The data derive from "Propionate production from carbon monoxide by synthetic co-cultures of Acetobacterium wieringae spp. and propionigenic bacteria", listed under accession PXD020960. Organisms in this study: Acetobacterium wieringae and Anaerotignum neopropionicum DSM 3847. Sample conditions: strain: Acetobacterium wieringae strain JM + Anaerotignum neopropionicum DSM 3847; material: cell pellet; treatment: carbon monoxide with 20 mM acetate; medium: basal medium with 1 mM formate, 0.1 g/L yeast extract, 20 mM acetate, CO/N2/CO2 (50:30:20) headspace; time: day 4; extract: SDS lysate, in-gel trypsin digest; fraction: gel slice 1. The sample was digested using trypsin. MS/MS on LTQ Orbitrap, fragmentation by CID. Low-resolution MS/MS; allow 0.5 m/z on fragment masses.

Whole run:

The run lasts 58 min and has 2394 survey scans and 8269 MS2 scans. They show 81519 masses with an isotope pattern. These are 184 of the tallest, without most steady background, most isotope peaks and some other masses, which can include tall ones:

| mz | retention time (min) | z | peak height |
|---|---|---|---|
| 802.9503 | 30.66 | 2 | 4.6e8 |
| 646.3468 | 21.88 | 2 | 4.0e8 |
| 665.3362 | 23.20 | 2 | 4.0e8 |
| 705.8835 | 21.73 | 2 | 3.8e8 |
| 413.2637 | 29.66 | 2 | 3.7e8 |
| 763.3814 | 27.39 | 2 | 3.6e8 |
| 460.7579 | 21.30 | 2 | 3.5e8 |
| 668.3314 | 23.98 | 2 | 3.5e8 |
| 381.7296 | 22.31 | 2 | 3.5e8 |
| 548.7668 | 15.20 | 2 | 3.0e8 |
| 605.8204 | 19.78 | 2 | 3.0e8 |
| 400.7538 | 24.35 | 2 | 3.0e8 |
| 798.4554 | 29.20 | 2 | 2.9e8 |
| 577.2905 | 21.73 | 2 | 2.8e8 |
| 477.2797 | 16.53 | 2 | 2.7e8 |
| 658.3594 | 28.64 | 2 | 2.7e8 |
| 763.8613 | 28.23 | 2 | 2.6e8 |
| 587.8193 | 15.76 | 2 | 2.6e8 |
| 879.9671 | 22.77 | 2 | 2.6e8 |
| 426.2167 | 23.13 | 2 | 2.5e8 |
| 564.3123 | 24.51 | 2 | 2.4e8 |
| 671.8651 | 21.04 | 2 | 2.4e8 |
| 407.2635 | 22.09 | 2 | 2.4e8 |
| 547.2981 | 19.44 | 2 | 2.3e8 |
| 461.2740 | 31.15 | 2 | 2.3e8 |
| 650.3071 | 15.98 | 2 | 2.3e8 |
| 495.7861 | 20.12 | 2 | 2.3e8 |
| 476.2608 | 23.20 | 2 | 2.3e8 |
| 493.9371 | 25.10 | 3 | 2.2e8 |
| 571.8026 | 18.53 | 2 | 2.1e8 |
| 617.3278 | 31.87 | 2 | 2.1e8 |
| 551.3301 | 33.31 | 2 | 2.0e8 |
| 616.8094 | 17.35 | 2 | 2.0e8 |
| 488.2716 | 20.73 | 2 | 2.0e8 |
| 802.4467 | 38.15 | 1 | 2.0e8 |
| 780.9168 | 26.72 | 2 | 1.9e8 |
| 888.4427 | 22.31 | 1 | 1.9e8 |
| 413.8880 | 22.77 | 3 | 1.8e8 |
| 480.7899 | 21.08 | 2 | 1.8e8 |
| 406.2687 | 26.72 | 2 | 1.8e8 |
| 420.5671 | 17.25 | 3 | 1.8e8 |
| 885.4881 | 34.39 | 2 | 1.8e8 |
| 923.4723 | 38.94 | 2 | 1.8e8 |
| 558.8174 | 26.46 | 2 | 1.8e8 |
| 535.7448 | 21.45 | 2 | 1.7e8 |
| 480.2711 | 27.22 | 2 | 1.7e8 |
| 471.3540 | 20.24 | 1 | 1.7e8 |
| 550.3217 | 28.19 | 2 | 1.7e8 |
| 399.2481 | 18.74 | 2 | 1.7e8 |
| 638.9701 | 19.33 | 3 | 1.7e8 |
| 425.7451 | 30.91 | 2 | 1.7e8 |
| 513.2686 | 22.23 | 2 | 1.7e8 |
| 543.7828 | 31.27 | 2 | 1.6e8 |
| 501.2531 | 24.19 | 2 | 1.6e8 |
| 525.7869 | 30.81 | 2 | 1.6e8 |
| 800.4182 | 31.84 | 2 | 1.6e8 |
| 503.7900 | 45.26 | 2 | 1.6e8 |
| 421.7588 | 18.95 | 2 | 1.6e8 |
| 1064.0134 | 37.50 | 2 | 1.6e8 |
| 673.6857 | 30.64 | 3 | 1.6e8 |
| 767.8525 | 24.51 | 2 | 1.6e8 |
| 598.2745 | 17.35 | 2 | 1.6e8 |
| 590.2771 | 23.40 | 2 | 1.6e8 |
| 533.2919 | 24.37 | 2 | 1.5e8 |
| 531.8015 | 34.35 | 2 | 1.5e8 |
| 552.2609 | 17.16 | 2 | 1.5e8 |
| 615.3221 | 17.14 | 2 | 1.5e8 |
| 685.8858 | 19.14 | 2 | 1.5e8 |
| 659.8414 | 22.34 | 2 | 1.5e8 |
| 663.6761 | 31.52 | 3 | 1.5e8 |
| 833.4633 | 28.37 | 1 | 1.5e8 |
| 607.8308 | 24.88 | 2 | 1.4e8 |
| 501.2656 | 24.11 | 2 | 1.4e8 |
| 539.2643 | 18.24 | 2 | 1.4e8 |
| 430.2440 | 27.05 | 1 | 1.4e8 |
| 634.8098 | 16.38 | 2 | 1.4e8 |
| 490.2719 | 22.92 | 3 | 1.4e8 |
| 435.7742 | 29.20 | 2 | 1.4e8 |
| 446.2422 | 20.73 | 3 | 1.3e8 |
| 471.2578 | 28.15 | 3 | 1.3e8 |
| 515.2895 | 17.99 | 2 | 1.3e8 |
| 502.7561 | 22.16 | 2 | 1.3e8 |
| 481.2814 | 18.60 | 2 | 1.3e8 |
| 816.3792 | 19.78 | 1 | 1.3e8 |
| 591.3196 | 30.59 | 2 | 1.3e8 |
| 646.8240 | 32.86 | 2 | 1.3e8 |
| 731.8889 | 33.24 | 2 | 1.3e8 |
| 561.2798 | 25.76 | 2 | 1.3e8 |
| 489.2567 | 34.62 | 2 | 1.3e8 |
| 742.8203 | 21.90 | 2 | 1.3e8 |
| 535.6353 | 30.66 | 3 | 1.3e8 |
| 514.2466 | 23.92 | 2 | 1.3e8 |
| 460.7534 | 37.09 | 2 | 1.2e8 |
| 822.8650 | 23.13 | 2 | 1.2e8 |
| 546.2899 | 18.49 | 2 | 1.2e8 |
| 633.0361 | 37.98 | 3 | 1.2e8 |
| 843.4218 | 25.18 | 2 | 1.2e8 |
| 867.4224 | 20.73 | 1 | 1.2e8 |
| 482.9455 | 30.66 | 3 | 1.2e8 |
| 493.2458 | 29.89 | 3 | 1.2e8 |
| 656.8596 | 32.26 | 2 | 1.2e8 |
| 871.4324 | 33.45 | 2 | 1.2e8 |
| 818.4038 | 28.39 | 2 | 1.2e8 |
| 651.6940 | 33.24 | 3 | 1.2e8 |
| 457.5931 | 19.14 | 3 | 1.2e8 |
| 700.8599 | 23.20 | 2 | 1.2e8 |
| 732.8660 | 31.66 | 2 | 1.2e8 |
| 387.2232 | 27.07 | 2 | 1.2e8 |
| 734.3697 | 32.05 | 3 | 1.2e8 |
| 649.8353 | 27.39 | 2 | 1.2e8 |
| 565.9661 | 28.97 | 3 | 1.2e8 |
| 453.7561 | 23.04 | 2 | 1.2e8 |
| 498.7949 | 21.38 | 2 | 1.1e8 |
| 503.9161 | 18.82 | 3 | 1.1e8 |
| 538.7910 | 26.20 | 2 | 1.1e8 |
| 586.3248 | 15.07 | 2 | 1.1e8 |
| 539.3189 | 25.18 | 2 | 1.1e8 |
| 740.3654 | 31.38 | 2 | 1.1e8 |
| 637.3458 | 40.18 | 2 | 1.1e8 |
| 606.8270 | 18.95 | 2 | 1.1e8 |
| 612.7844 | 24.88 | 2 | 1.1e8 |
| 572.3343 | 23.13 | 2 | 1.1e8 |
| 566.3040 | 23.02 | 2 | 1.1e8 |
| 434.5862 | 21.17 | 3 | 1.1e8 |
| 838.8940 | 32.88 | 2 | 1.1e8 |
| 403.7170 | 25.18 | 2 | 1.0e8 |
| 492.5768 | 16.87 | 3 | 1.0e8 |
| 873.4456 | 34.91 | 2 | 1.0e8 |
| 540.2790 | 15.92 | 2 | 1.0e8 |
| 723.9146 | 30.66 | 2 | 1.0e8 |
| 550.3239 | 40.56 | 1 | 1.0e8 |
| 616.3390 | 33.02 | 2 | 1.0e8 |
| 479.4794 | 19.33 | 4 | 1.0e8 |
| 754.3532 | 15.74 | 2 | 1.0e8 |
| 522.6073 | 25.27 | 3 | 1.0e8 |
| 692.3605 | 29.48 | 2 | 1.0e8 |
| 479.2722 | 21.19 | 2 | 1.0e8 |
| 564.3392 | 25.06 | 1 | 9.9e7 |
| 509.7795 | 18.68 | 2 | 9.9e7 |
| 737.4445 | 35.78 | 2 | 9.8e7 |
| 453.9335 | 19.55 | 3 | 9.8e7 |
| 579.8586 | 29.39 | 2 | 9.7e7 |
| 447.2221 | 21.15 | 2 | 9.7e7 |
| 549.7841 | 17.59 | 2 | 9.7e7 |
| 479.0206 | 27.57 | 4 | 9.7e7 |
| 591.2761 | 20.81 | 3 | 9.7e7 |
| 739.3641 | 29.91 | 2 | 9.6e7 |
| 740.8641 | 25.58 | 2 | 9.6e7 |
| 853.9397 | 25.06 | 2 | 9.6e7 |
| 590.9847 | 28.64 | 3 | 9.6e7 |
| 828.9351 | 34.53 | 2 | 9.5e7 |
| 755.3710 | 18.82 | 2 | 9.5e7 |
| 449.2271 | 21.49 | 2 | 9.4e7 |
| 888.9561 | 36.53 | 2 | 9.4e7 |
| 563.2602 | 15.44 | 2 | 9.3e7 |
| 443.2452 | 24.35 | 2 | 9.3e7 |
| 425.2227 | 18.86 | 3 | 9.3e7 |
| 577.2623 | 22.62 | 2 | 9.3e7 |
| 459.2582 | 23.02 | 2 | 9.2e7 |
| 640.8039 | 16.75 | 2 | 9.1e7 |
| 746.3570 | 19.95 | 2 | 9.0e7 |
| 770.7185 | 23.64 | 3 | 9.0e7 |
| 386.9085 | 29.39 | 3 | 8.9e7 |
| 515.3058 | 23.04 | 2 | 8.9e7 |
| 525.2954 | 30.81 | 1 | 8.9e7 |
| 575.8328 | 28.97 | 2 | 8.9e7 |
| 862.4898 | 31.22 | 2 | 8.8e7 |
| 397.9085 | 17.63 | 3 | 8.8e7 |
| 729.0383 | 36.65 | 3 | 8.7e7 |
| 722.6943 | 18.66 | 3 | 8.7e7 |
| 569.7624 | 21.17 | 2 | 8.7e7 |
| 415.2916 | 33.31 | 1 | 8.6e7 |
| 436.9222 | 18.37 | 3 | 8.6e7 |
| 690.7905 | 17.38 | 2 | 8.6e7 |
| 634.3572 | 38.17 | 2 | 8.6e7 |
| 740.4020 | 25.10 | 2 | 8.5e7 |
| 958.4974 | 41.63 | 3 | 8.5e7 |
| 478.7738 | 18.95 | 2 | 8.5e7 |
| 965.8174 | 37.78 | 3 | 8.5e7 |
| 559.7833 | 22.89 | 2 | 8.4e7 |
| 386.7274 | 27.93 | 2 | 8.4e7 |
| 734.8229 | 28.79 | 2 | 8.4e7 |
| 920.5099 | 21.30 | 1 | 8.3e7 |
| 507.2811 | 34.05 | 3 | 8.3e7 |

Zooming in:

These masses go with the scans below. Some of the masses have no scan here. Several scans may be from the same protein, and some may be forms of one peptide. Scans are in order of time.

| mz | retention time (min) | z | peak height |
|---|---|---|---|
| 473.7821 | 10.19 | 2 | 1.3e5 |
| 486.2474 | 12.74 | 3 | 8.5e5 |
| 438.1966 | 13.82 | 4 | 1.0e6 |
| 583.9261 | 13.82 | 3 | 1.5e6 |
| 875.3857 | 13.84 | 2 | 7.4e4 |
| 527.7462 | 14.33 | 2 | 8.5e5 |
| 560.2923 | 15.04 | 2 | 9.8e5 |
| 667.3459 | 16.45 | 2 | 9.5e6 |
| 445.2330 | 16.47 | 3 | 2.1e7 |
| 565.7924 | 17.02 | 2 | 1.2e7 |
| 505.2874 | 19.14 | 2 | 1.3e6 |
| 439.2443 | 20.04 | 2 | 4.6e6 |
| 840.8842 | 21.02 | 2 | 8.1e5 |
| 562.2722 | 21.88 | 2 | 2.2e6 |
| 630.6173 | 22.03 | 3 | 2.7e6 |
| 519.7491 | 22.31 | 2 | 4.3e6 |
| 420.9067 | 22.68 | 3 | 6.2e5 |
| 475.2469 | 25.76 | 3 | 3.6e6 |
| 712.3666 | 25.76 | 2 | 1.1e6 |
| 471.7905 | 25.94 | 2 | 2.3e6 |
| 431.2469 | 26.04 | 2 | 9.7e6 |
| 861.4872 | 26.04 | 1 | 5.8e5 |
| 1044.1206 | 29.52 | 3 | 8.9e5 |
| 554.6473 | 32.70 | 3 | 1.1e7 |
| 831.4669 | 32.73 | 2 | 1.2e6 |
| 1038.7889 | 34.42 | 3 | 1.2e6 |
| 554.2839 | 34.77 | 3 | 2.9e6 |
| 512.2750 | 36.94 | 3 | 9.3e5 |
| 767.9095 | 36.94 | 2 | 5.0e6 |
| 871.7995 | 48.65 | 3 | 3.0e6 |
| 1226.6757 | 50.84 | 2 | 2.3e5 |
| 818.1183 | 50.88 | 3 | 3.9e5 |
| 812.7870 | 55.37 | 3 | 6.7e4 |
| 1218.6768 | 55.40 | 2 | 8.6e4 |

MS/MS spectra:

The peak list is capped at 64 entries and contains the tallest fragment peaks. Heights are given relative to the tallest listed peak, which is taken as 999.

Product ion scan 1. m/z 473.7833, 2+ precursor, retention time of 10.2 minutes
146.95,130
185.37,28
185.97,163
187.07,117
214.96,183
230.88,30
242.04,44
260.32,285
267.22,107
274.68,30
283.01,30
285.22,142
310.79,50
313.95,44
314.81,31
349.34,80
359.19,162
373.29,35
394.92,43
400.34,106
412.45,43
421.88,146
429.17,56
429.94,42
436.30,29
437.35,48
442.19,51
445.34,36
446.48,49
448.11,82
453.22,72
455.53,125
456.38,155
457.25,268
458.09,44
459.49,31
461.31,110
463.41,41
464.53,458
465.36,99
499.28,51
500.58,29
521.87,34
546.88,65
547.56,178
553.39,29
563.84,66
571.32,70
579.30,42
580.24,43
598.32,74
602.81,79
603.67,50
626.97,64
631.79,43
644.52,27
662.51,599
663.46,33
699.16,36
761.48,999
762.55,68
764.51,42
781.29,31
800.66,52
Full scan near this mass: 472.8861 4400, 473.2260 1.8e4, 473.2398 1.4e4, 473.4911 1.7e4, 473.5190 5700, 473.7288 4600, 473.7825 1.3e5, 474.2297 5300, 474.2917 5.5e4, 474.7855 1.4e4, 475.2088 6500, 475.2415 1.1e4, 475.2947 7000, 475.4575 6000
Matches:
1) GKVDVVTTK - very strong
Source protein: DNA gyrase subunit A (gyrA, A0A5D0WSU2)
Peak labels: 146.95 is y1, 185.97 is b2, 267.22 is b3-H2O, 285.22 is b3, 349.34 is y3, 400.34 is b4, 448.11 is y4, 464.53 is prec-H2O(2+), 499.28 is b5, 547.56 is y5, 598.32 is b6, 662.51 is y6, 663.46 is y6 isotope, 761.48 is y7, 762.55 is y7 isotope

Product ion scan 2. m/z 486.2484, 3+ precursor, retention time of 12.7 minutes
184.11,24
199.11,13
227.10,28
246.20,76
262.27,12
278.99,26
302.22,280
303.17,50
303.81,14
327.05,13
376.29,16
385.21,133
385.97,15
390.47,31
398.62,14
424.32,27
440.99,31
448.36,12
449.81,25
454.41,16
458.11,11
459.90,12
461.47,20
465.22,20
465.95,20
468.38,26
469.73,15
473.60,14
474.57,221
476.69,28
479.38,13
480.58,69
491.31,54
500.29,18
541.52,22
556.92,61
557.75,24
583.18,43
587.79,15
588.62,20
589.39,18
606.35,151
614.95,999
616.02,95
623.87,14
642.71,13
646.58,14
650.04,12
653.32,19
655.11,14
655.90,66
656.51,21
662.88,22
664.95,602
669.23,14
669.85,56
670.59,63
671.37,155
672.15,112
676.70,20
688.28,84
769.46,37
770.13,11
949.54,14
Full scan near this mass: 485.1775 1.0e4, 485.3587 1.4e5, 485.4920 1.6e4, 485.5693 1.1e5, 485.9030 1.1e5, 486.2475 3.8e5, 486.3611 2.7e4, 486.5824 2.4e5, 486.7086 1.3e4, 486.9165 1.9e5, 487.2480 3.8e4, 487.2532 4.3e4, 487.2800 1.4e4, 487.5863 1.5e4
Matches:
1) KTDLTEYDTSRK - very strong
Source protein: DNA gyrase subunit A (gyrA, A0A5D0WSU2)
Peak labels: 246.20 is y4(2+), 385.21 is y6(2+), 449.81 is y7(2+), 491.31 is y4, 556.92 is y9(2+), 606.35 is y5, 664.95 is y11(2+), 671.37 is b6-NH3, 688.28 is b6, 769.46 is y6

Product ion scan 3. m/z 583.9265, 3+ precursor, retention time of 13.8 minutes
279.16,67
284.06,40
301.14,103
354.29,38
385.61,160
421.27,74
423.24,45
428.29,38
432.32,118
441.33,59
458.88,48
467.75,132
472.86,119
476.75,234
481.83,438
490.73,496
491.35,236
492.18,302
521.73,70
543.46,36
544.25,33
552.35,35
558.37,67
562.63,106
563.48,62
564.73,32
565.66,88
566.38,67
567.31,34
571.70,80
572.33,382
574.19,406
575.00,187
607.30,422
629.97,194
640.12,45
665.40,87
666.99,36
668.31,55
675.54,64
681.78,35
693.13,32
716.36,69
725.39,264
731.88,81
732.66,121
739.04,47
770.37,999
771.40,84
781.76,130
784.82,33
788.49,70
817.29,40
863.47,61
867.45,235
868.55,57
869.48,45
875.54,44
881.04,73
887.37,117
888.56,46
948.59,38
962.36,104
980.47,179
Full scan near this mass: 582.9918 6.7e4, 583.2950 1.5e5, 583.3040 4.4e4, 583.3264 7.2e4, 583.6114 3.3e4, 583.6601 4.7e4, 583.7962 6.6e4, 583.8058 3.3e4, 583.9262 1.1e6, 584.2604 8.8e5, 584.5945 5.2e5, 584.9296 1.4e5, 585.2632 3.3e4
Matches:
1) YHPHGDSSVYDAM[Oxidation]VR - very strong
Source protein: DNA gyrase subunit A (gyrA, A0A5D0WSU2)
Peak labels: 301.14 is b2, 385.61 is y6(2+), 421.27 is y3, 432.32 is b8-H2O(2+), 441.33 is b8(2+), 481.83 is b9-H2O(2+), 490.73 is b9(2+), 492.18 is y4, 572.33 is b10(2+), 574.19 is b5-H2O, 575.00 is b5-H2O isotope, 607.30 is y5, 629.97 is b11(2+), 665.40 is b12(2+), 725.39 is y13(2+), 770.37 is y6, 771.40 is y6 isotope, 788.49 is b14(2+), 980.47 is b9

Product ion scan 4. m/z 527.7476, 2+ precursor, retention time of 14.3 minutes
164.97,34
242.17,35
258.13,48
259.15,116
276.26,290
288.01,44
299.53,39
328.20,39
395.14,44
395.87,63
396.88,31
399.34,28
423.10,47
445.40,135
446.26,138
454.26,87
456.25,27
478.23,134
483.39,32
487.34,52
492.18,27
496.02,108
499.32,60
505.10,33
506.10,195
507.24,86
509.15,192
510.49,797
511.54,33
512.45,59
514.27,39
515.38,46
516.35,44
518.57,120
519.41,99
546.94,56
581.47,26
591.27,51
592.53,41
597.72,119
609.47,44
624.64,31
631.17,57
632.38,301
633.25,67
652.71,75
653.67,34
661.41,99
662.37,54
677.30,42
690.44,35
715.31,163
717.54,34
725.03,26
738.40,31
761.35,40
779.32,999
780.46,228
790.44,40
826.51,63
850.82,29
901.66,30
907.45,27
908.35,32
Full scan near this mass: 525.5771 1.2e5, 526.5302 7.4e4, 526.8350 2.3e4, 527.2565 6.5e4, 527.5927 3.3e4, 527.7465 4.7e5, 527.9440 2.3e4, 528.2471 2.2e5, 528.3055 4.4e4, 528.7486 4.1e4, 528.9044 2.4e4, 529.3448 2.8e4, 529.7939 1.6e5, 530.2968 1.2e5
Matches:
1) FQM[Oxidation]GEGLEK - very strong
Source protein: Elongation factor Ts (tsf, A0A1F2PDM2)
Peak labels: 259.15 is b2-NH3 or y2-NH3, 276.26 is y2 or b2, 395.14 is a3, 423.10 is b3, 445.40 is y8-H2O(2+), 446.26 is y4, 454.26 is y8(2+), 518.57 is prec-H2O(2+), 591.27 is b5-H2O, 632.38 is y6, 633.25 is y6 isotope, 779.32 is y7 or b7, 907.45 is y8, 908.35 is b8

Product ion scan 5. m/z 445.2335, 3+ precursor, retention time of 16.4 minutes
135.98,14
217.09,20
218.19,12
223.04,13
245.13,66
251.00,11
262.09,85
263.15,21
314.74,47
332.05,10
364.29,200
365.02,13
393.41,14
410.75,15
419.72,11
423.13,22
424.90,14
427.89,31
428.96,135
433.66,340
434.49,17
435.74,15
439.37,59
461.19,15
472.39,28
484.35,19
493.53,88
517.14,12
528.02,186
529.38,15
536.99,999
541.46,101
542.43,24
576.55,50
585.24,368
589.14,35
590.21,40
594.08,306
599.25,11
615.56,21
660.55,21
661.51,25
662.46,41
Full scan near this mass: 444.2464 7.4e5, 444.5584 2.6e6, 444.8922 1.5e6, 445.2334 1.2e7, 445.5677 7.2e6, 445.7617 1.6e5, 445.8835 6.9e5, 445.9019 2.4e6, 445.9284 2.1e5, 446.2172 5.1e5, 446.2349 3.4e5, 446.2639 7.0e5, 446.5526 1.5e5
Matches:
1) FNSEEVRPISR - very strong
Source protein: DNA gyrase subunit A (gyrA, A0A5D0WSU2)
Peak labels: 262.09 is y2 or b2, 314.74 is y5(2+), 364.29 is y6(2+), 428.96 is y7(2+), 439.37 is prec-H2O(3+), 472.39 is y4, 493.53 is y8(2+), 528.02 is b9-H2O(2+) or y9-H2O(2+), 536.99 is y9(2+) or b9(2+), 589.14 is b5-H2O, 590.21 is b5-NH3, 594.08 is y10(2+)

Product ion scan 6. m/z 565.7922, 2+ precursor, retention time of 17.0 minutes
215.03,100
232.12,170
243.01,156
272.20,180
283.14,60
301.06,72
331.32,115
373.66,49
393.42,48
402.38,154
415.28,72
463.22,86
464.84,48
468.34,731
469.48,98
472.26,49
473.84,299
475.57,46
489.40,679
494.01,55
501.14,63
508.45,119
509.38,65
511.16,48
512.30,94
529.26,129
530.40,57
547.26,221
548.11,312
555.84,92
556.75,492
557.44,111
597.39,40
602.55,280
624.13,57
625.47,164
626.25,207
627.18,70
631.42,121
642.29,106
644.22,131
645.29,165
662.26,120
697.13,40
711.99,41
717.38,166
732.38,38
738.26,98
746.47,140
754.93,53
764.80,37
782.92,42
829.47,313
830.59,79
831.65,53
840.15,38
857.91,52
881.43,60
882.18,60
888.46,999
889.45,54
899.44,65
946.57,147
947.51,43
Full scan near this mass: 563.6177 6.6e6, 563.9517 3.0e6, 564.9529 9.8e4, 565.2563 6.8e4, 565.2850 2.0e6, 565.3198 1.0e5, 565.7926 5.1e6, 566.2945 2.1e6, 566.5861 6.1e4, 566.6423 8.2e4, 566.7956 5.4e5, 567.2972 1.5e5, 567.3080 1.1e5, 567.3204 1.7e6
Matches:
1) LEGNDISAVGR - very strong
Source protein: DNA gyrase subunit A (gyrA, A0A5D0WSU2)
Peak labels: 215.03 is a2 or y2-NH3, 232.12 is y2, 243.01 is b2, 272.20 is a3, 331.32 is y3, 402.38 is y4, 472.26 is y5-NH3, 489.40 is y5, 511.16 is b5-H2O, 512.30 is b5-NH3, 529.26 is b5, 530.40 is b5 isotope, 556.75 is prec-H2O(2+), 602.55 is y6, 642.29 is b6, 717.38 is y7, 881.43 is b9-H2O, 888.46 is y9, 889.45 is y9 isotope, 899.44 is b9

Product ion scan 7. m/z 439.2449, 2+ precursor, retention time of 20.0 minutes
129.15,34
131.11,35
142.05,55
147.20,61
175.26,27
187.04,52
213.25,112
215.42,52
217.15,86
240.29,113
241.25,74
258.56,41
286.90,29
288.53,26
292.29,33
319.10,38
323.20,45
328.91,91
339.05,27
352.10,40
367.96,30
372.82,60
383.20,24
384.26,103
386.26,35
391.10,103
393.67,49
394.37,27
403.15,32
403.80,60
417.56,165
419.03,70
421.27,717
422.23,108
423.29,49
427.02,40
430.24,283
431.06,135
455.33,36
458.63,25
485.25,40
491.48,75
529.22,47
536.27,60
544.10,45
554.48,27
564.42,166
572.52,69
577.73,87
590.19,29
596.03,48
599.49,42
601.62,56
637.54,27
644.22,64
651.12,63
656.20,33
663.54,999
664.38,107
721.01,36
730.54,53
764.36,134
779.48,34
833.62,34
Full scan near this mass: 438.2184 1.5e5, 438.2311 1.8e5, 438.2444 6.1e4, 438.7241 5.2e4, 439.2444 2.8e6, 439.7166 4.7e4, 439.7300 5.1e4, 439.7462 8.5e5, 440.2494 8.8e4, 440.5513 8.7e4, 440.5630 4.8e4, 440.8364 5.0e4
Matches:
1) ITVEM[Oxidation]LR - strong
Source protein: DNA gyrase subunit A (gyrA, A0A5D0WSU2)
Peak labels: 175.26 is y1, 430.24 is prec-H2O(2+), 564.42 is y4, 572.52 is b5-H2O, 663.54 is y5, 664.38 is y5 isotope, 764.36 is y6

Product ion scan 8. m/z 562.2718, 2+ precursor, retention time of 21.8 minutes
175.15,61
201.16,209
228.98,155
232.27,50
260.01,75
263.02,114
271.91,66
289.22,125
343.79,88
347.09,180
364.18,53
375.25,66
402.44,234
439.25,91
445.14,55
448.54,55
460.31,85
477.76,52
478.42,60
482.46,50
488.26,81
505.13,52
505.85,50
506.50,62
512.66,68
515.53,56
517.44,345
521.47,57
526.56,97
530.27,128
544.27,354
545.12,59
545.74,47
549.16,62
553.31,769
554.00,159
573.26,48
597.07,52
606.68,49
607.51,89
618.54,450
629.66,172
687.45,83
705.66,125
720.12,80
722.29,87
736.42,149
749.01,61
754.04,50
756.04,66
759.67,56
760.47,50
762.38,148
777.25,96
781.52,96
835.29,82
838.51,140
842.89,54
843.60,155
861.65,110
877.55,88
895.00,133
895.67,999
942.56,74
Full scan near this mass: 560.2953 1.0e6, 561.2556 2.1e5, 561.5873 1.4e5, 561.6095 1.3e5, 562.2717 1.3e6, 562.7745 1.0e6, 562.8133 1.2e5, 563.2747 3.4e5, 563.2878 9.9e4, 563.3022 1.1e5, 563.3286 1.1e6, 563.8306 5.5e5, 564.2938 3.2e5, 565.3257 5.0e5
Matches:
1) DIGGYTGIDGR - very strong
Source protein: Tyrosine-protein phosphatase (FXB42_07900, A0A5D0WPV5)
Peak labels: 175.15 is y1, 201.16 is a2, 228.98 is b2, 232.27 is y2, 347.09 is y3, 448.54 is y9(2+), 460.31 is y4, 478.42 is a5, 488.26 is b5-H2O, 506.50 is b5, 517.44 is y5, 553.31 is prec-H2O(2+), 607.51 is b6, 618.54 is y6, 781.52 is y7, 838.51 is y8, 877.55 is y9-H2O, 895.67 is y9

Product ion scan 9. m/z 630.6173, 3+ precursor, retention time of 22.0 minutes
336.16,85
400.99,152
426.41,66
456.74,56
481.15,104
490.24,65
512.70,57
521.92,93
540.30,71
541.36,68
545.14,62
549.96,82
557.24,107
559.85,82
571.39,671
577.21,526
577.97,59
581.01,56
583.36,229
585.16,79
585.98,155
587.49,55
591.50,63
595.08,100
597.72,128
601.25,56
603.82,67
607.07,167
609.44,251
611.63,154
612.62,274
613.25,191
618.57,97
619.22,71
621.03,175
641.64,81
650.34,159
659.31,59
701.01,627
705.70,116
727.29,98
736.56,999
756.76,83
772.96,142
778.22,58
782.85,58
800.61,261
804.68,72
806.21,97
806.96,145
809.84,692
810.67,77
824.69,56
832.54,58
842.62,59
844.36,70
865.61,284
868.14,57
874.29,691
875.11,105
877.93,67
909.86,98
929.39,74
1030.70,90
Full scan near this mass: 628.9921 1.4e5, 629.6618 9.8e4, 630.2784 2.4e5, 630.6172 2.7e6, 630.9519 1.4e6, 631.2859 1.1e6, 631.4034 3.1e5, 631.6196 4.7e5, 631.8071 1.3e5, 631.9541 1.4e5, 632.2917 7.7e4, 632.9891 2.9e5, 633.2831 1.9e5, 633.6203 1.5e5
Matches:
1) AAEM[Oxidation]ATEQLEENAAHMK - very strong
Source protein: Cysteine desulfurase IscS (iscS_2, A0A1F2PHD2)
Peak labels: 336.16 is y6(2+), 400.99 is y7(2+) or b4-H2O, 481.15 is b9(2+), 490.24 is b5, 521.92 is y9(2+), 557.24 is y5, 585.98 is y10(2+), 607.07 is y16(3+), 650.34 is y11(2+), 701.01 is y12(2+), 736.56 is y13(2+), 806.96 is b15(2+), 809.84 is y14(2+), 874.29 is y15(2+), 909.86 is y16(2+), 929.39 is y8

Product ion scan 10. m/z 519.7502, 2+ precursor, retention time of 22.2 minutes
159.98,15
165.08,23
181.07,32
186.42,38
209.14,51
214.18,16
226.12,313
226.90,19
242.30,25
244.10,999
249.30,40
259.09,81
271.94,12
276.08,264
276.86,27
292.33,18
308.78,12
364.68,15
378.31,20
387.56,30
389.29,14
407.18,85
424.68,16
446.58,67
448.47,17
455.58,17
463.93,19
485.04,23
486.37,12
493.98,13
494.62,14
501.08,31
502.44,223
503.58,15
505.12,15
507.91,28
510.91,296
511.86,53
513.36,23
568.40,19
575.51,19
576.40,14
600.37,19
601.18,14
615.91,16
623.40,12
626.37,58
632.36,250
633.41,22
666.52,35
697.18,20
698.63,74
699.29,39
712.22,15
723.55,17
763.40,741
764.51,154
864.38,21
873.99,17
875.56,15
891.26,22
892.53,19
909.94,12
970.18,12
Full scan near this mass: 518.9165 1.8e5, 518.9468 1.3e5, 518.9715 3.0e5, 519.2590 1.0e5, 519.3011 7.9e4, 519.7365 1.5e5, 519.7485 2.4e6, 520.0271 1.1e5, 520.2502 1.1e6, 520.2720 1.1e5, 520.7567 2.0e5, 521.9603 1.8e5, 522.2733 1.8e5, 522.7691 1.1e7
Matches:
1) FQMGEGLEK - very strong
Source protein: Elongation factor Ts (tsf, A0A1F2PDM2)
Peak labels: 259.09 is b2-NH3, 276.08 is b2 or y2, 407.18 is b3, 510.91 is prec-H2O(2+), 632.36 is y6, 633.41 is y6 isotope, 763.40 is y7, 764.51 is y7 isotope, 864.38 is a8

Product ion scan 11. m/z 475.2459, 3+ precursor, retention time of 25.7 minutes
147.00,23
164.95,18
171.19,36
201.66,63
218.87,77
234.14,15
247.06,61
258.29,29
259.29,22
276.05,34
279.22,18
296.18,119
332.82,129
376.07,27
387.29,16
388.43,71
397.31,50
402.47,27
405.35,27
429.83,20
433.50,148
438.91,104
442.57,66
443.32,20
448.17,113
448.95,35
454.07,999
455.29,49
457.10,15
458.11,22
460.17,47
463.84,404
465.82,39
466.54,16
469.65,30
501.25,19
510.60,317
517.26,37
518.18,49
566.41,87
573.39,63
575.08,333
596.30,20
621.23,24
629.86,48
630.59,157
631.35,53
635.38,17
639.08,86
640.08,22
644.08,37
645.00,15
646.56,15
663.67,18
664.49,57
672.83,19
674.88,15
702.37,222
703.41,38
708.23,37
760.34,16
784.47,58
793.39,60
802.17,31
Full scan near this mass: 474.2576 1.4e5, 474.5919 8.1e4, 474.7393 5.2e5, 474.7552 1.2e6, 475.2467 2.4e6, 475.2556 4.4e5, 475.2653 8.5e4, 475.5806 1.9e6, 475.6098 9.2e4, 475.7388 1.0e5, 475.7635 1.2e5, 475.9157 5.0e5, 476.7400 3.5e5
Matches:
1) M[Oxidation]QEIIEFDRVK - very strong
Source protein: DNA gyrase subunit A (gyrA, A0A5D0WSU2)
Peak labels: 147.00 is y1, 276.05 is b2, 332.82 is y5(2+), 397.31 is y6(2+), 454.07 is y7(2+) or b7(2+), 510.60 is y8(2+), 517.26 is y4, 518.18 is b4, 575.08 is y9(2+), 639.08 is y10(2+), 664.49 is y5, 760.34 is b6, 793.39 is y6

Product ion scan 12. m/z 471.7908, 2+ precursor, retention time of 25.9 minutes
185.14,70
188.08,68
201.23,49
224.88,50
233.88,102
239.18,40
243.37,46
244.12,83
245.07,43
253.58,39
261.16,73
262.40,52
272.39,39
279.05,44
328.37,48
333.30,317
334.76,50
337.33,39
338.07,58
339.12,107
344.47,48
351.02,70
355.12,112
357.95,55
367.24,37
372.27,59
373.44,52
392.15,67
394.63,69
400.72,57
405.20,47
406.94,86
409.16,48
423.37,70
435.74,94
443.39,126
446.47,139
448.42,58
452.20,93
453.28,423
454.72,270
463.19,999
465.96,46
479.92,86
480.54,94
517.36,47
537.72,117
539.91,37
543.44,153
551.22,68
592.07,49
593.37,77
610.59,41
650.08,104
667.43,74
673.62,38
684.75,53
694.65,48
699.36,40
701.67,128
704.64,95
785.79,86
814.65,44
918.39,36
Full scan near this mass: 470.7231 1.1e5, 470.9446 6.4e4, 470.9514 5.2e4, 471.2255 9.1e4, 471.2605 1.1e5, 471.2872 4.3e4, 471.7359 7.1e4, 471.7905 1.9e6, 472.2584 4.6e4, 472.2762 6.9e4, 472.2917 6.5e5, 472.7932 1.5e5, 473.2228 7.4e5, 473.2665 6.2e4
Matches:
1) QLIAAITGR - very strong
Source protein: Ion-translocating oxidoreductase complex subunit C (rnfC_2, A0A1F2PI88)
Peak labels: 333.30 is y3, 337.33 is b3-H2O, 355.12 is b3, 446.47 is y4, 463.19 is prec-H2O(2+), 480.54 is b5-NH3, 517.36 is y5, 610.59 is b6, 694.65 is b7-NH3, 701.67 is y7, 814.65 is y8

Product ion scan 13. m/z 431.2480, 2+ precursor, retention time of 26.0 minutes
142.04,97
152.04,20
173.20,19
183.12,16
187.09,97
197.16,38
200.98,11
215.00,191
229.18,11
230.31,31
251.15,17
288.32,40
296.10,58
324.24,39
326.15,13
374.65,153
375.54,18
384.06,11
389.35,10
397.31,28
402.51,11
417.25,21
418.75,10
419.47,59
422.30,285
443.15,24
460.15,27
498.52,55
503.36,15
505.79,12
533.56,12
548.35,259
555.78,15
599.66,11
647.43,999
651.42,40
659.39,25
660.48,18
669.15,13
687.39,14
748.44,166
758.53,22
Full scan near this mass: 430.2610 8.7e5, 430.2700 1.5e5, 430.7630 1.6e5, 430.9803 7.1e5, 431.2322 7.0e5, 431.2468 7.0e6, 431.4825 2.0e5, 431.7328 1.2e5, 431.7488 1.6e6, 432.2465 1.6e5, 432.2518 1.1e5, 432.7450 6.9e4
Relative to scan 7, this peptide measures about 15.99 Da lighter. Moved by the same mass: scan 7's y4 to 548.35, y5 to 647.43, y6 to 748.44.
Matches:
1) ITVEMLR - very strong
Source protein: DNA gyrase subunit A (gyrA, A0A5D0WSU2)
Peak labels: 187.09 is a2, 197.16 is b2-H2O, 215.00 is b2, 288.32 is y2, 296.10 is b3-H2O, 324.24 is y5(2+), 374.65 is y6(2+), 419.47 is y3, 422.30 is prec-H2O(2+), 443.15 is b4, 548.35 is y4, 647.43 is y5, 659.39 is a6, 748.44 is y6

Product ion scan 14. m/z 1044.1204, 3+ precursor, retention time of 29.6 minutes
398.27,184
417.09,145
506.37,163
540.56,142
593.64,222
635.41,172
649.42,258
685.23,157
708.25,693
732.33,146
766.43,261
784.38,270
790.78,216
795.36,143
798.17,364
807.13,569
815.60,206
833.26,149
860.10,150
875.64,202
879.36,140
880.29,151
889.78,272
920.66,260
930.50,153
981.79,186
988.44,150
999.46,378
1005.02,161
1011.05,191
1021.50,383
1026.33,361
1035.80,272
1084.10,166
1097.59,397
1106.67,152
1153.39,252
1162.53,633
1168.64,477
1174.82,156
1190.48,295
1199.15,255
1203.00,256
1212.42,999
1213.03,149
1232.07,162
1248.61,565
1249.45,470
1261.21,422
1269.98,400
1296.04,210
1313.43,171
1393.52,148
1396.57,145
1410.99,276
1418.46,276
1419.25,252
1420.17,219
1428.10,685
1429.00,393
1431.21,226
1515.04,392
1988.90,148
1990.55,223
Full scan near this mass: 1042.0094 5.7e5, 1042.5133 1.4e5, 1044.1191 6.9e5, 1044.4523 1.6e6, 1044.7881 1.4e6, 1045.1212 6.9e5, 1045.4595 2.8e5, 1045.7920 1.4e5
Matches:
1) VYKEDPVDDLEDDGEDQM[Oxidation]TLVDSTEKE - very strong
Source protein: DNA gyrase subunit A (gyrA, A0A5D0WSU2)
Peak labels: 506.37 is y4, 635.41 is b5, 708.25 is y6, 732.33 is b6, 807.13 is y7, 920.66 is y8, 981.79 is b17(2+), 1021.50 is y9, 1035.80 is y18(2+), 1084.10 is y19-H2O(2+), 1153.39 is b20-H2O(2+), 1162.53 is b20(2+), 1168.64 is y10, 1203.00 is b21-H2O(2+), 1212.42 is b21(2+), 1248.61 is y22(2+), 1269.98 is b22(2+), 1313.43 is b23(2+), 1393.52 is y12-H2O, 1418.46 is b12, 1428.10 is b25(2+)

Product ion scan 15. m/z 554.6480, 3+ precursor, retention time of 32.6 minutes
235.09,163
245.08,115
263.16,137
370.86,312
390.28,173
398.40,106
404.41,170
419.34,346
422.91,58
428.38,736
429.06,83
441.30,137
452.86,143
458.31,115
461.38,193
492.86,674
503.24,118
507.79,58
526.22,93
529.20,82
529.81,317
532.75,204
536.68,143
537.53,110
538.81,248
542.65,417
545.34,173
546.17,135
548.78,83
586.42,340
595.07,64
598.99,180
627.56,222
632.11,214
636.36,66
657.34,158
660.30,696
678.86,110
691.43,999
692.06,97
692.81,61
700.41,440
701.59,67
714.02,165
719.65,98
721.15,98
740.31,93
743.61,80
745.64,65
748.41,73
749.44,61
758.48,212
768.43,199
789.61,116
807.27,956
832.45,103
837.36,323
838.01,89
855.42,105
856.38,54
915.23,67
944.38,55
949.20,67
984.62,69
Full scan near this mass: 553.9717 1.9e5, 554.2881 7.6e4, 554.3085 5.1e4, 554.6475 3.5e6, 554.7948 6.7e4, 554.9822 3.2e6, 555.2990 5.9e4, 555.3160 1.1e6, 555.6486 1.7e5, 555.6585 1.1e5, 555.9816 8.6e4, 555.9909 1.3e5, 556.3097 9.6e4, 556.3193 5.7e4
Matches:
1) YVKGPDFPTAGIVLGK - very strong
Source protein: DNA gyrase subunit A (gyrA, A0A5D0WSU2)
Peak labels: 235.09 is a2, 263.16 is b2, 404.41 is b7(2+), 428.38 is y9(2+), 452.86 is b8(2+), 503.24 is b9(2+), 529.81 is b10-H2O(2+), 538.81 is b10(2+), 545.34 is b5, 548.78 is prec-H2O(3+), 586.42 is y6, 598.99 is y12-H2O(2+), 636.36 is y13(2+), 657.34 is y7, 660.30 is b6, 700.41 is y14(2+), 721.15 is b14-H2O(2+), 758.48 is y8 or b15(2+), 855.42 is y9, 856.38 is y9 isotope, 984.62 is y10-H2O

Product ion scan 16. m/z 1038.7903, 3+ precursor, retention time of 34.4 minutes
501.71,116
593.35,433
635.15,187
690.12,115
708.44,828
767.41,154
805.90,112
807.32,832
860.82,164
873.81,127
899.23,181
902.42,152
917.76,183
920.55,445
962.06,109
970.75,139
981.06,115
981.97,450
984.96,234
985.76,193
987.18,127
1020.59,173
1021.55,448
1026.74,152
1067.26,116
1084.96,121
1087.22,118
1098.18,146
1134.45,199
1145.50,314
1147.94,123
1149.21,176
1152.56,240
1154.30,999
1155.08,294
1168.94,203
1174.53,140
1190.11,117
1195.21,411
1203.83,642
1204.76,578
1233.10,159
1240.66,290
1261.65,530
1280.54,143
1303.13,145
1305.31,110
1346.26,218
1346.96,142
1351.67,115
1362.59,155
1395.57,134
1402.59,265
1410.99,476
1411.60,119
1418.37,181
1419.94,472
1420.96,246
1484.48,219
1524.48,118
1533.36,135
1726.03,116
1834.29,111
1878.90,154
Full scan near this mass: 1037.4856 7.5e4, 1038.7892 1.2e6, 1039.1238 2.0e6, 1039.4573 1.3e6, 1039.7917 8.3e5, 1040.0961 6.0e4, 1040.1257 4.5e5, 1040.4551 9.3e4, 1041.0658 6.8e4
Against scan 14, the neutral mass is about 15.99 Da lighter. The peaks in common include that scan's b17(2+), y6, y7, y8 and y9. Moved by the same mass, divided by the ion's charge: that scan's b20(2+) to 1154.30, b22(2+) to 1261.65, b23(2+) to 1305.31, b25(2+) to 1419.94, y10 to 1152.56.
Matches:
1) VYKEDPVDDLEDDGEDQMTLVDSTEKE - very strong
Source protein: DNA gyrase subunit A (gyrA, A0A5D0WSU2)
Peak labels: 593.35 is y5, 708.44 is y6, 767.41 is b13(2+), 807.32 is y7, 860.82 is b15(2+), 902.42 is y8-H2O, 920.55 is y8, 962.06 is y17-H2O(2+), 981.97 is b17(2+), 1021.55 is y9, 1084.96 is y19(2+), 1098.18 is b19(2+), 1145.50 is b20-H2O(2+), 1152.56 is y10, 1154.30 is b20(2+), 1174.53 is b10, 1195.21 is b21-H2O(2+), 1203.83 is b21(2+), 1240.66 is y22(2+), 1261.65 is b22(2+), 1280.54 is y11, 1305.31 is b23(2+), 1362.59 is y24(2+), 1395.57 is y12, 1419.94 is b25(2+), 1484.48 is b26(2+)

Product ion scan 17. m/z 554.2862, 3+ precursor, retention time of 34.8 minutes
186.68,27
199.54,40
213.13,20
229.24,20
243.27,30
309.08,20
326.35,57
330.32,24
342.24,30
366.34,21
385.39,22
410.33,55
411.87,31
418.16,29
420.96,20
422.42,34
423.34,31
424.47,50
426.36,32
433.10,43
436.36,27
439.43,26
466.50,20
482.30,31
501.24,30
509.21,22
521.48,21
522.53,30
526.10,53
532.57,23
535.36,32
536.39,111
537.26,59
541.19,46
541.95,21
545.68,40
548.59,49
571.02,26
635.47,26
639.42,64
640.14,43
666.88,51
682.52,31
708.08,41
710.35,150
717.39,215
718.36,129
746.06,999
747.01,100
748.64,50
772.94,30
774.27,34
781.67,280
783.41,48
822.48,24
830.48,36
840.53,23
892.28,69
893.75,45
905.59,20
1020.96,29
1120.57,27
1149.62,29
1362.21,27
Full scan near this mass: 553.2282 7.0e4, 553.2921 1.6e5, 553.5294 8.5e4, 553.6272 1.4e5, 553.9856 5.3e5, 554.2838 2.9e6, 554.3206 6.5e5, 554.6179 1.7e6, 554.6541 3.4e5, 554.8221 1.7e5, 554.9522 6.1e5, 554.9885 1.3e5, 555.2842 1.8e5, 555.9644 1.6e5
Matches:
1) VAAEGIVEAYIHM[Oxidation]GGK - very strong
Source protein: Elongation factor Ts (tsf, A0A1F2PDM2)
Peak labels: 541.19 is b6, 710.35 is y13(2+), 746.06 is y14(2+), 781.67 is y15(2+), 840.53 is b9, 892.28 is y8, 1120.57 is y10

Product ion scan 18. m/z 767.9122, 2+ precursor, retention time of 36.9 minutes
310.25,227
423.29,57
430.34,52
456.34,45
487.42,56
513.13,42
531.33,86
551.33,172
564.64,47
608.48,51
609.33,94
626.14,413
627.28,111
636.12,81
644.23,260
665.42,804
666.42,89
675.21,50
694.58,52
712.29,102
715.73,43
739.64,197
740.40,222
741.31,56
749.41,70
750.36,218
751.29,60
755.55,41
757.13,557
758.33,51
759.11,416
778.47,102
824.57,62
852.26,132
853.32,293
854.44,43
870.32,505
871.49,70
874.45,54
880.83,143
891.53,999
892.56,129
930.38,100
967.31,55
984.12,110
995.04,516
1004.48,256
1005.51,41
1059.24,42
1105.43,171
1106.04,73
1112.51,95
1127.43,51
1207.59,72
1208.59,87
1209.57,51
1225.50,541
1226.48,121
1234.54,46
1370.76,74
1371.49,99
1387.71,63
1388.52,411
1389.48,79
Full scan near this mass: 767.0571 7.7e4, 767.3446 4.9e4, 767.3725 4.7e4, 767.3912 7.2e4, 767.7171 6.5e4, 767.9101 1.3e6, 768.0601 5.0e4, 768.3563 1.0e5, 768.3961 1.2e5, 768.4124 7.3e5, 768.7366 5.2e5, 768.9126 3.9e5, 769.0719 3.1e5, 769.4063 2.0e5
Matches:
1) DANETIILNQLYK - very strong
Source protein: DNA gyrase subunit A (gyrA, A0A5D0WSU2)
Peak labels: 310.25 is y2, 423.29 is y3, 513.13 is b5-H2O, 531.33 is b5, 551.33 is y4, 626.14 is b6-H2O, 627.28 is b6-H2O isotope, 644.23 is b6, 665.42 is y5, 666.42 is y5 isotope, 757.13 is b7, 759.11 is prec-H2O(2+), 778.47 is y6, 852.26 is b8-H2O, 853.32 is b8-NH3, 854.44 is b8-NH3 isotope, 870.32 is b8, 871.49 is b8 isotope, 874.45 is y7-NH3, 891.53 is y7, 892.56 is y7 isotope, 967.31 is b9-NH3, 1004.48 is y8, 1005.51 is y8 isotope, 1105.43 is y9, 1112.51 is b10, 1207.59 is b11-H2O, 1208.59 is b11-NH3, 1209.57 is b11-NH3 isotope, 1225.50 is b11, 1226.48 is b11 isotope, 1234.54 is y10, 1370.76 is b12-H2O, 1371.49 is b12-NH3, 1388.52 is b12, 1389.48 is b12 isotope

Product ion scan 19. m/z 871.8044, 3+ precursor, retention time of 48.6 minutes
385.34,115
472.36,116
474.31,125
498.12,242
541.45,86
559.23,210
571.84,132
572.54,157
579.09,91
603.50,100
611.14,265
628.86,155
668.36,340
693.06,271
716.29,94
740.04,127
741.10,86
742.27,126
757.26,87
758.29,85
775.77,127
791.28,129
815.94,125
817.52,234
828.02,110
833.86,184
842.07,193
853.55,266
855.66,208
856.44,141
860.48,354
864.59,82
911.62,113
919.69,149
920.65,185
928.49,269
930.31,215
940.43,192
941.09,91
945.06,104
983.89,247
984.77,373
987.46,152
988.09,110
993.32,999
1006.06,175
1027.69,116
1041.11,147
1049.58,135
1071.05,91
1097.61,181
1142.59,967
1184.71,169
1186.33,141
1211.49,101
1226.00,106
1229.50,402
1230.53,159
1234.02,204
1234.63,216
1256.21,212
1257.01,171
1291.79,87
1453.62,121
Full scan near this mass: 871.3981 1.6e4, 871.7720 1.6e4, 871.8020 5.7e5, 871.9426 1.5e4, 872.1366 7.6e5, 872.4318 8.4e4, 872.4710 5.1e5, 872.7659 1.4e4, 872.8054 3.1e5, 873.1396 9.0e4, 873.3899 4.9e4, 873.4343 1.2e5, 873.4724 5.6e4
Matches:
1) EIC[Carbamidomethyl]LLEQPFVKNPDLTIEDLVK - very strong
Source protein: Elongation factor Ts (tsf, A0A1F2PDM2)
Peak labels: 474.31 is y4, 498.12 is b4-H2O, 571.84 is y10(2+), 628.86 is y11(2+), 693.06 is y12(2+), 716.29 is y6, 742.27 is y13(2+), 791.28 is y20(3+), 815.94 is y14(2+), 817.52 is y7, 864.59 is y15(2+), 928.49 is y16(2+), 930.31 is y8, 940.43 is b16-H2O(2+), 993.32 is y17(2+), 1006.06 is b17(2+), 1049.58 is y18(2+), 1142.59 is y10, 1184.71 is b20(2+), 1186.33 is y20(2+), 1211.49 is b10-H2O, 1229.50 is b10, 1230.53 is b10 isotope

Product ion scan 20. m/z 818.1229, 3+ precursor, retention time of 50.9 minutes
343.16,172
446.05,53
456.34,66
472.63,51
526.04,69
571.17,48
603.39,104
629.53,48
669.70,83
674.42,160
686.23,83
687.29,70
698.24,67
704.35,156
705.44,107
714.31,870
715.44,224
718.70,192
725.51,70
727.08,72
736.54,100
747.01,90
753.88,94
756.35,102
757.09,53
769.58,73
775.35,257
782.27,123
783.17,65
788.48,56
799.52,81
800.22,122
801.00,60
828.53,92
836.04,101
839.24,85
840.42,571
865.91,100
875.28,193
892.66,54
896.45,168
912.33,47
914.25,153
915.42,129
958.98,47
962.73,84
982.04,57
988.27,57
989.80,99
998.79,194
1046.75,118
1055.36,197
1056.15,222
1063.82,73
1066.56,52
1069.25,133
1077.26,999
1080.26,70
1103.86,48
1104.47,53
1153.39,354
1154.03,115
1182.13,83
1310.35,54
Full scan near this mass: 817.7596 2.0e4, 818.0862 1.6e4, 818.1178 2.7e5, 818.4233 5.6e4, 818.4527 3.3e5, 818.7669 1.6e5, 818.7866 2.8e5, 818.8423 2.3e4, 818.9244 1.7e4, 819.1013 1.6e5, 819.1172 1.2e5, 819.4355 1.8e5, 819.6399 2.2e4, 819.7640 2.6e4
Matches:
1) GTAIVNLLPLEEGEQIATM[Oxidation]IPVK - strong
Source protein: DNA gyrase subunit A (gyrA, A0A5D0WSU2)
Peak labels: 343.16 is y3 or b4, 456.34 is y4, 603.39 is y5, 704.35 is y6, 718.70 is b14(2+), 775.35 is y7, 836.04 is y15(2+), 865.91 is b17-H2O(2+), 875.28 is b17(2+), 892.66 is y16(2+), 1046.75 is y19-H2O(2+) or b20-H2O(2+), 1055.36 is b20(2+) or y19(2+), 1153.39 is b22(2+)

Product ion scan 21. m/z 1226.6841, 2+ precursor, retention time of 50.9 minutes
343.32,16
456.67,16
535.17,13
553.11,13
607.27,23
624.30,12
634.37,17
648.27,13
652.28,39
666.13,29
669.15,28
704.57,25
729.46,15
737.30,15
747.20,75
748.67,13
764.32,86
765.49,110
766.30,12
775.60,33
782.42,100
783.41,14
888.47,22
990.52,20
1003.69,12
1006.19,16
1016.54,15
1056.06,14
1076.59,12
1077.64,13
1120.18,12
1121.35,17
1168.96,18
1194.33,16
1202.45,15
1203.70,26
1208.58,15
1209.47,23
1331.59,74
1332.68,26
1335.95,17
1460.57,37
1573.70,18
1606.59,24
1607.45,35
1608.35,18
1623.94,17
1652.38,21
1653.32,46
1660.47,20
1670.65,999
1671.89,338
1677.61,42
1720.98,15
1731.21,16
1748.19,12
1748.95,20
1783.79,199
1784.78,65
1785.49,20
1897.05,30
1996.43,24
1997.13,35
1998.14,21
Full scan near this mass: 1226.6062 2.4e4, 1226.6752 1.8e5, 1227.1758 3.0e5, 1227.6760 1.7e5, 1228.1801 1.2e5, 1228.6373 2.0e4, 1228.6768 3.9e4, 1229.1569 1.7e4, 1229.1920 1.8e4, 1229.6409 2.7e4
Matches:
1) GTAIVNLLPLEEGEQIATM[Oxidation]IPVK - strong
Source protein: DNA gyrase subunit A (gyrA, A0A5D0WSU2)
Peak labels: 652.28 is b7-NH3, 666.13 is y12(2+), 669.15 is b7, 764.32 is b8-H2O, 765.49 is b8-NH3, 766.30 is b8-NH3 isotope, 782.42 is b8, 783.41 is b8 isotope, 888.47 is y8, 1331.59 is y12, 1332.68 is y12 isotope, 1460.57 is y13, 1670.65 is y15, 1677.61 is b16, 1783.79 is y16, 1784.78 is y16 isotope, 1897.05 is y17, 1997.13 is b19, 1998.14 is b19 isotope

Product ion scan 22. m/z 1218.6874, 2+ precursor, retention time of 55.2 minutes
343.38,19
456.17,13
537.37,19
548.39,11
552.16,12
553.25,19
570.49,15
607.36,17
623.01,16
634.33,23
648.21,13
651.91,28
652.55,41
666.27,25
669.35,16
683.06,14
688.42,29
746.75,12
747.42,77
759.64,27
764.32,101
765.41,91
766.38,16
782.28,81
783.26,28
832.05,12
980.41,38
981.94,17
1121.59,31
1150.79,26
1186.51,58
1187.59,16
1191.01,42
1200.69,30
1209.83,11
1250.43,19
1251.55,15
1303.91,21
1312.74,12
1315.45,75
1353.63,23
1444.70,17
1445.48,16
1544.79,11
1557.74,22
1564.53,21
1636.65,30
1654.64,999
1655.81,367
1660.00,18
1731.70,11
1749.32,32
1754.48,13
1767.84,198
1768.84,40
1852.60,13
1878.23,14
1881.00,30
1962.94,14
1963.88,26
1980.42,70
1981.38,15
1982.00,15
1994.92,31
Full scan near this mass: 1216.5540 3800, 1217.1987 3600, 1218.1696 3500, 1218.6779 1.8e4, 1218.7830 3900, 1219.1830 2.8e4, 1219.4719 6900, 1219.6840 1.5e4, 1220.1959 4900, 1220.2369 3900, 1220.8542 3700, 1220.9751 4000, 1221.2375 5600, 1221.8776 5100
Relative to scan 21, this peptide measures about 15.99 Da lighter. Shared peaks include scan 21's b8. Shifted by that mass: scan 21's y12 to 1315.45, y15 to 1654.64, y16 to 1767.84, y17 to 1881.00.
Matches:
1) GTAIVNLLPLEEGEQIATMIPVK - strong
Source protein: DNA gyrase subunit A (gyrA, A0A5D0WSU2)
Peak labels: 456.17 is y4, 688.42 is y6, 764.32 is b8-H2O, 782.28 is b8, 783.26 is b8 isotope, 1121.59 is b11, 1186.51 is y11, 1187.59 is y11 isotope, 1315.45 is y12, 1557.74 is y14, 1564.53 is b15, 1636.65 is y15-H2O, 1654.64 is y15, 1655.81 is y15 isotope, 1767.84 is y16, 1768.84 is y16 isotope, 1881.00 is y17, 1963.88 is b19-NH3, 1994.92 is y18

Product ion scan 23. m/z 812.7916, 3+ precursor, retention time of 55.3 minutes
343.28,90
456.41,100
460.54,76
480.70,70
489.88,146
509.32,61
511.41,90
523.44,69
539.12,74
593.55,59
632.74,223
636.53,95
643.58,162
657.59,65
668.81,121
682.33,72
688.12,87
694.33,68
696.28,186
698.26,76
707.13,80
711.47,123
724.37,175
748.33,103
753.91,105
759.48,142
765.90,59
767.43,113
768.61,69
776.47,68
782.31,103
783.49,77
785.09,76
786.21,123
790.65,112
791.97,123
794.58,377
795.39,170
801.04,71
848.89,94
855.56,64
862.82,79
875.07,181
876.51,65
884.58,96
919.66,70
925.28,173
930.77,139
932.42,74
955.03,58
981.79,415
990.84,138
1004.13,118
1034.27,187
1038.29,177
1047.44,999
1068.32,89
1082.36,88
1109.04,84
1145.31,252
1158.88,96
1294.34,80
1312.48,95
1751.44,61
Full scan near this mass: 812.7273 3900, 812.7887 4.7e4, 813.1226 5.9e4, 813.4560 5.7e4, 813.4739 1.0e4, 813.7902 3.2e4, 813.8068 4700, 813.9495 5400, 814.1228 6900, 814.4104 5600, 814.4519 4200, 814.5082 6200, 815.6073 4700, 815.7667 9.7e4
Relative to scan 20, this peptide measures about 15.99 Da lighter. Shared peaks include scan 20's b17(2+) and y4. Shifted by that mass, divided by the ion's charge: scan 20's y7 to 759.48, y16(2+) to 884.58.
Matches:
1) GTAIVNLLPLEEGEQIATMIPVK - strong
Source protein: DNA gyrase subunit A (gyrA, A0A5D0WSU2)
Peak labels: 343.28 is y3 or b4, 456.41 is y4, 759.48 is y7, 782.31 is b8, 855.56 is y8-NH3, 875.07 is b17(2+), 884.58 is y16(2+), 981.79 is b19-H2O(2+), 990.84 is b19(2+), 1047.44 is y19(2+) or b20(2+)

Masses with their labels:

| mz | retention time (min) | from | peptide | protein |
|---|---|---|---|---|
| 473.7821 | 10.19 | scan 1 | GKVDVVTTK | gyrA |
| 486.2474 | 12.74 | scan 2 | KTDLTEYDTSRK | gyrA |
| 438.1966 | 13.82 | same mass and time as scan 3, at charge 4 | YHPHGDSSVYDAM[Oxidation]VR | gyrA |
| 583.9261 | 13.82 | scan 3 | YHPHGDSSVYDAM[Oxidation]VR | gyrA |
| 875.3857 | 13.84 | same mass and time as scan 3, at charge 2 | YHPHGDSSVYDAM[Oxidation]VR | gyrA |
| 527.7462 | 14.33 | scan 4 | FQM[Oxidation]GEGLEK | tsf |
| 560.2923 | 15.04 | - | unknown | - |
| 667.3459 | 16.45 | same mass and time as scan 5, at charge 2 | FNSEEVRPISR | gyrA |
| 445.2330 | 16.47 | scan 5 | FNSEEVRPISR | gyrA |
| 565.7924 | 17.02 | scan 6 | LEGNDISAVGR | gyrA |
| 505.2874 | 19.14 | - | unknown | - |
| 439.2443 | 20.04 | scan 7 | ITVEM[Oxidation]LR | gyrA |
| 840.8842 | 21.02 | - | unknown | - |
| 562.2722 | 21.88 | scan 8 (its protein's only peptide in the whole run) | DIGGYTGIDGR | Tyrosine-protein phosphatase (A0A5D0WPV5) (rests on one peptide) |
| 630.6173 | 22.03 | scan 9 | AAEM[Oxidation]ATEQLEENAAHMK | Cysteine desulfurase IscS (A0A1F2PHD2) |
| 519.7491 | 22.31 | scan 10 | FQMGEGLEK | tsf |
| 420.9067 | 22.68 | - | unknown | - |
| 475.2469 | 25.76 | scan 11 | M[Oxidation]QEIIEFDRVK | gyrA |
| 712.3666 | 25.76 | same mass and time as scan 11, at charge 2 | M[Oxidation]QEIIEFDRVK | gyrA |
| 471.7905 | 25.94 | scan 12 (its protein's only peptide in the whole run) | QLIAAITGR | Ion-translocating oxidoreductase complex subunit C (A0A1F2PI88) (rests on one peptide) |
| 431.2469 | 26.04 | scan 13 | ITVEMLR | gyrA |
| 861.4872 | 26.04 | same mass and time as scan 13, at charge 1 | ITVEMLR | gyrA |
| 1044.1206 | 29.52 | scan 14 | VYKEDPVDDLEDDGEDQM[Oxidation]TLVDSTEKE | gyrA |
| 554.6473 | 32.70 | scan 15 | YVKGPDFPTAGIVLGK | gyrA |
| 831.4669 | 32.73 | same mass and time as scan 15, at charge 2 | YVKGPDFPTAGIVLGK | gyrA |
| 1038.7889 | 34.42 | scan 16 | VYKEDPVDDLEDDGEDQMTLVDSTEKE | gyrA |
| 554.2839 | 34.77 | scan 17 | VAAEGIVEAYIHM[Oxidation]GGK | tsf |
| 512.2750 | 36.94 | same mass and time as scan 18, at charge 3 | DANETIILNQLYK | gyrA |
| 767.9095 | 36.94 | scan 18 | DANETIILNQLYK | gyrA |
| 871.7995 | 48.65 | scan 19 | EIC[Carbamidomethyl]LLEQPFVKNPDLTIEDLVK | tsf |
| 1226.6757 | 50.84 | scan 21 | GTAIVNLLPLEEGEQIATM[Oxidation]IPVK | gyrA |
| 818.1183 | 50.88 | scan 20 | GTAIVNLLPLEEGEQIATM[Oxidation]IPVK | gyrA |
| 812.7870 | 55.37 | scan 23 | GTAIVNLLPLEEGEQIATMIPVK | gyrA |
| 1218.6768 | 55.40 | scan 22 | GTAIVNLLPLEEGEQIATMIPVK | gyrA |

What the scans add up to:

- Scans 1, 2, 3, 5, 6, 7, 11, 13, 14, 15, 16, 18, 20, 21, 22 and 23: 11 peptides of DNA gyrase subunit A (gyrA, A0A5D0WSU2). These scans cover residues 1-11, 79-93, 132-138, 213-228, 246-254, 312-324, 584-606, 625-636, 674-684, 775-785 and 807-833 of its 833 residues.
- Scans 4, 10, 17 and 19: 3 peptides of Elongation factor Ts (tsf, A0A1F2PDM2). These scans cover residues 53-68, 152-173 and 191-199 of its 214 residues.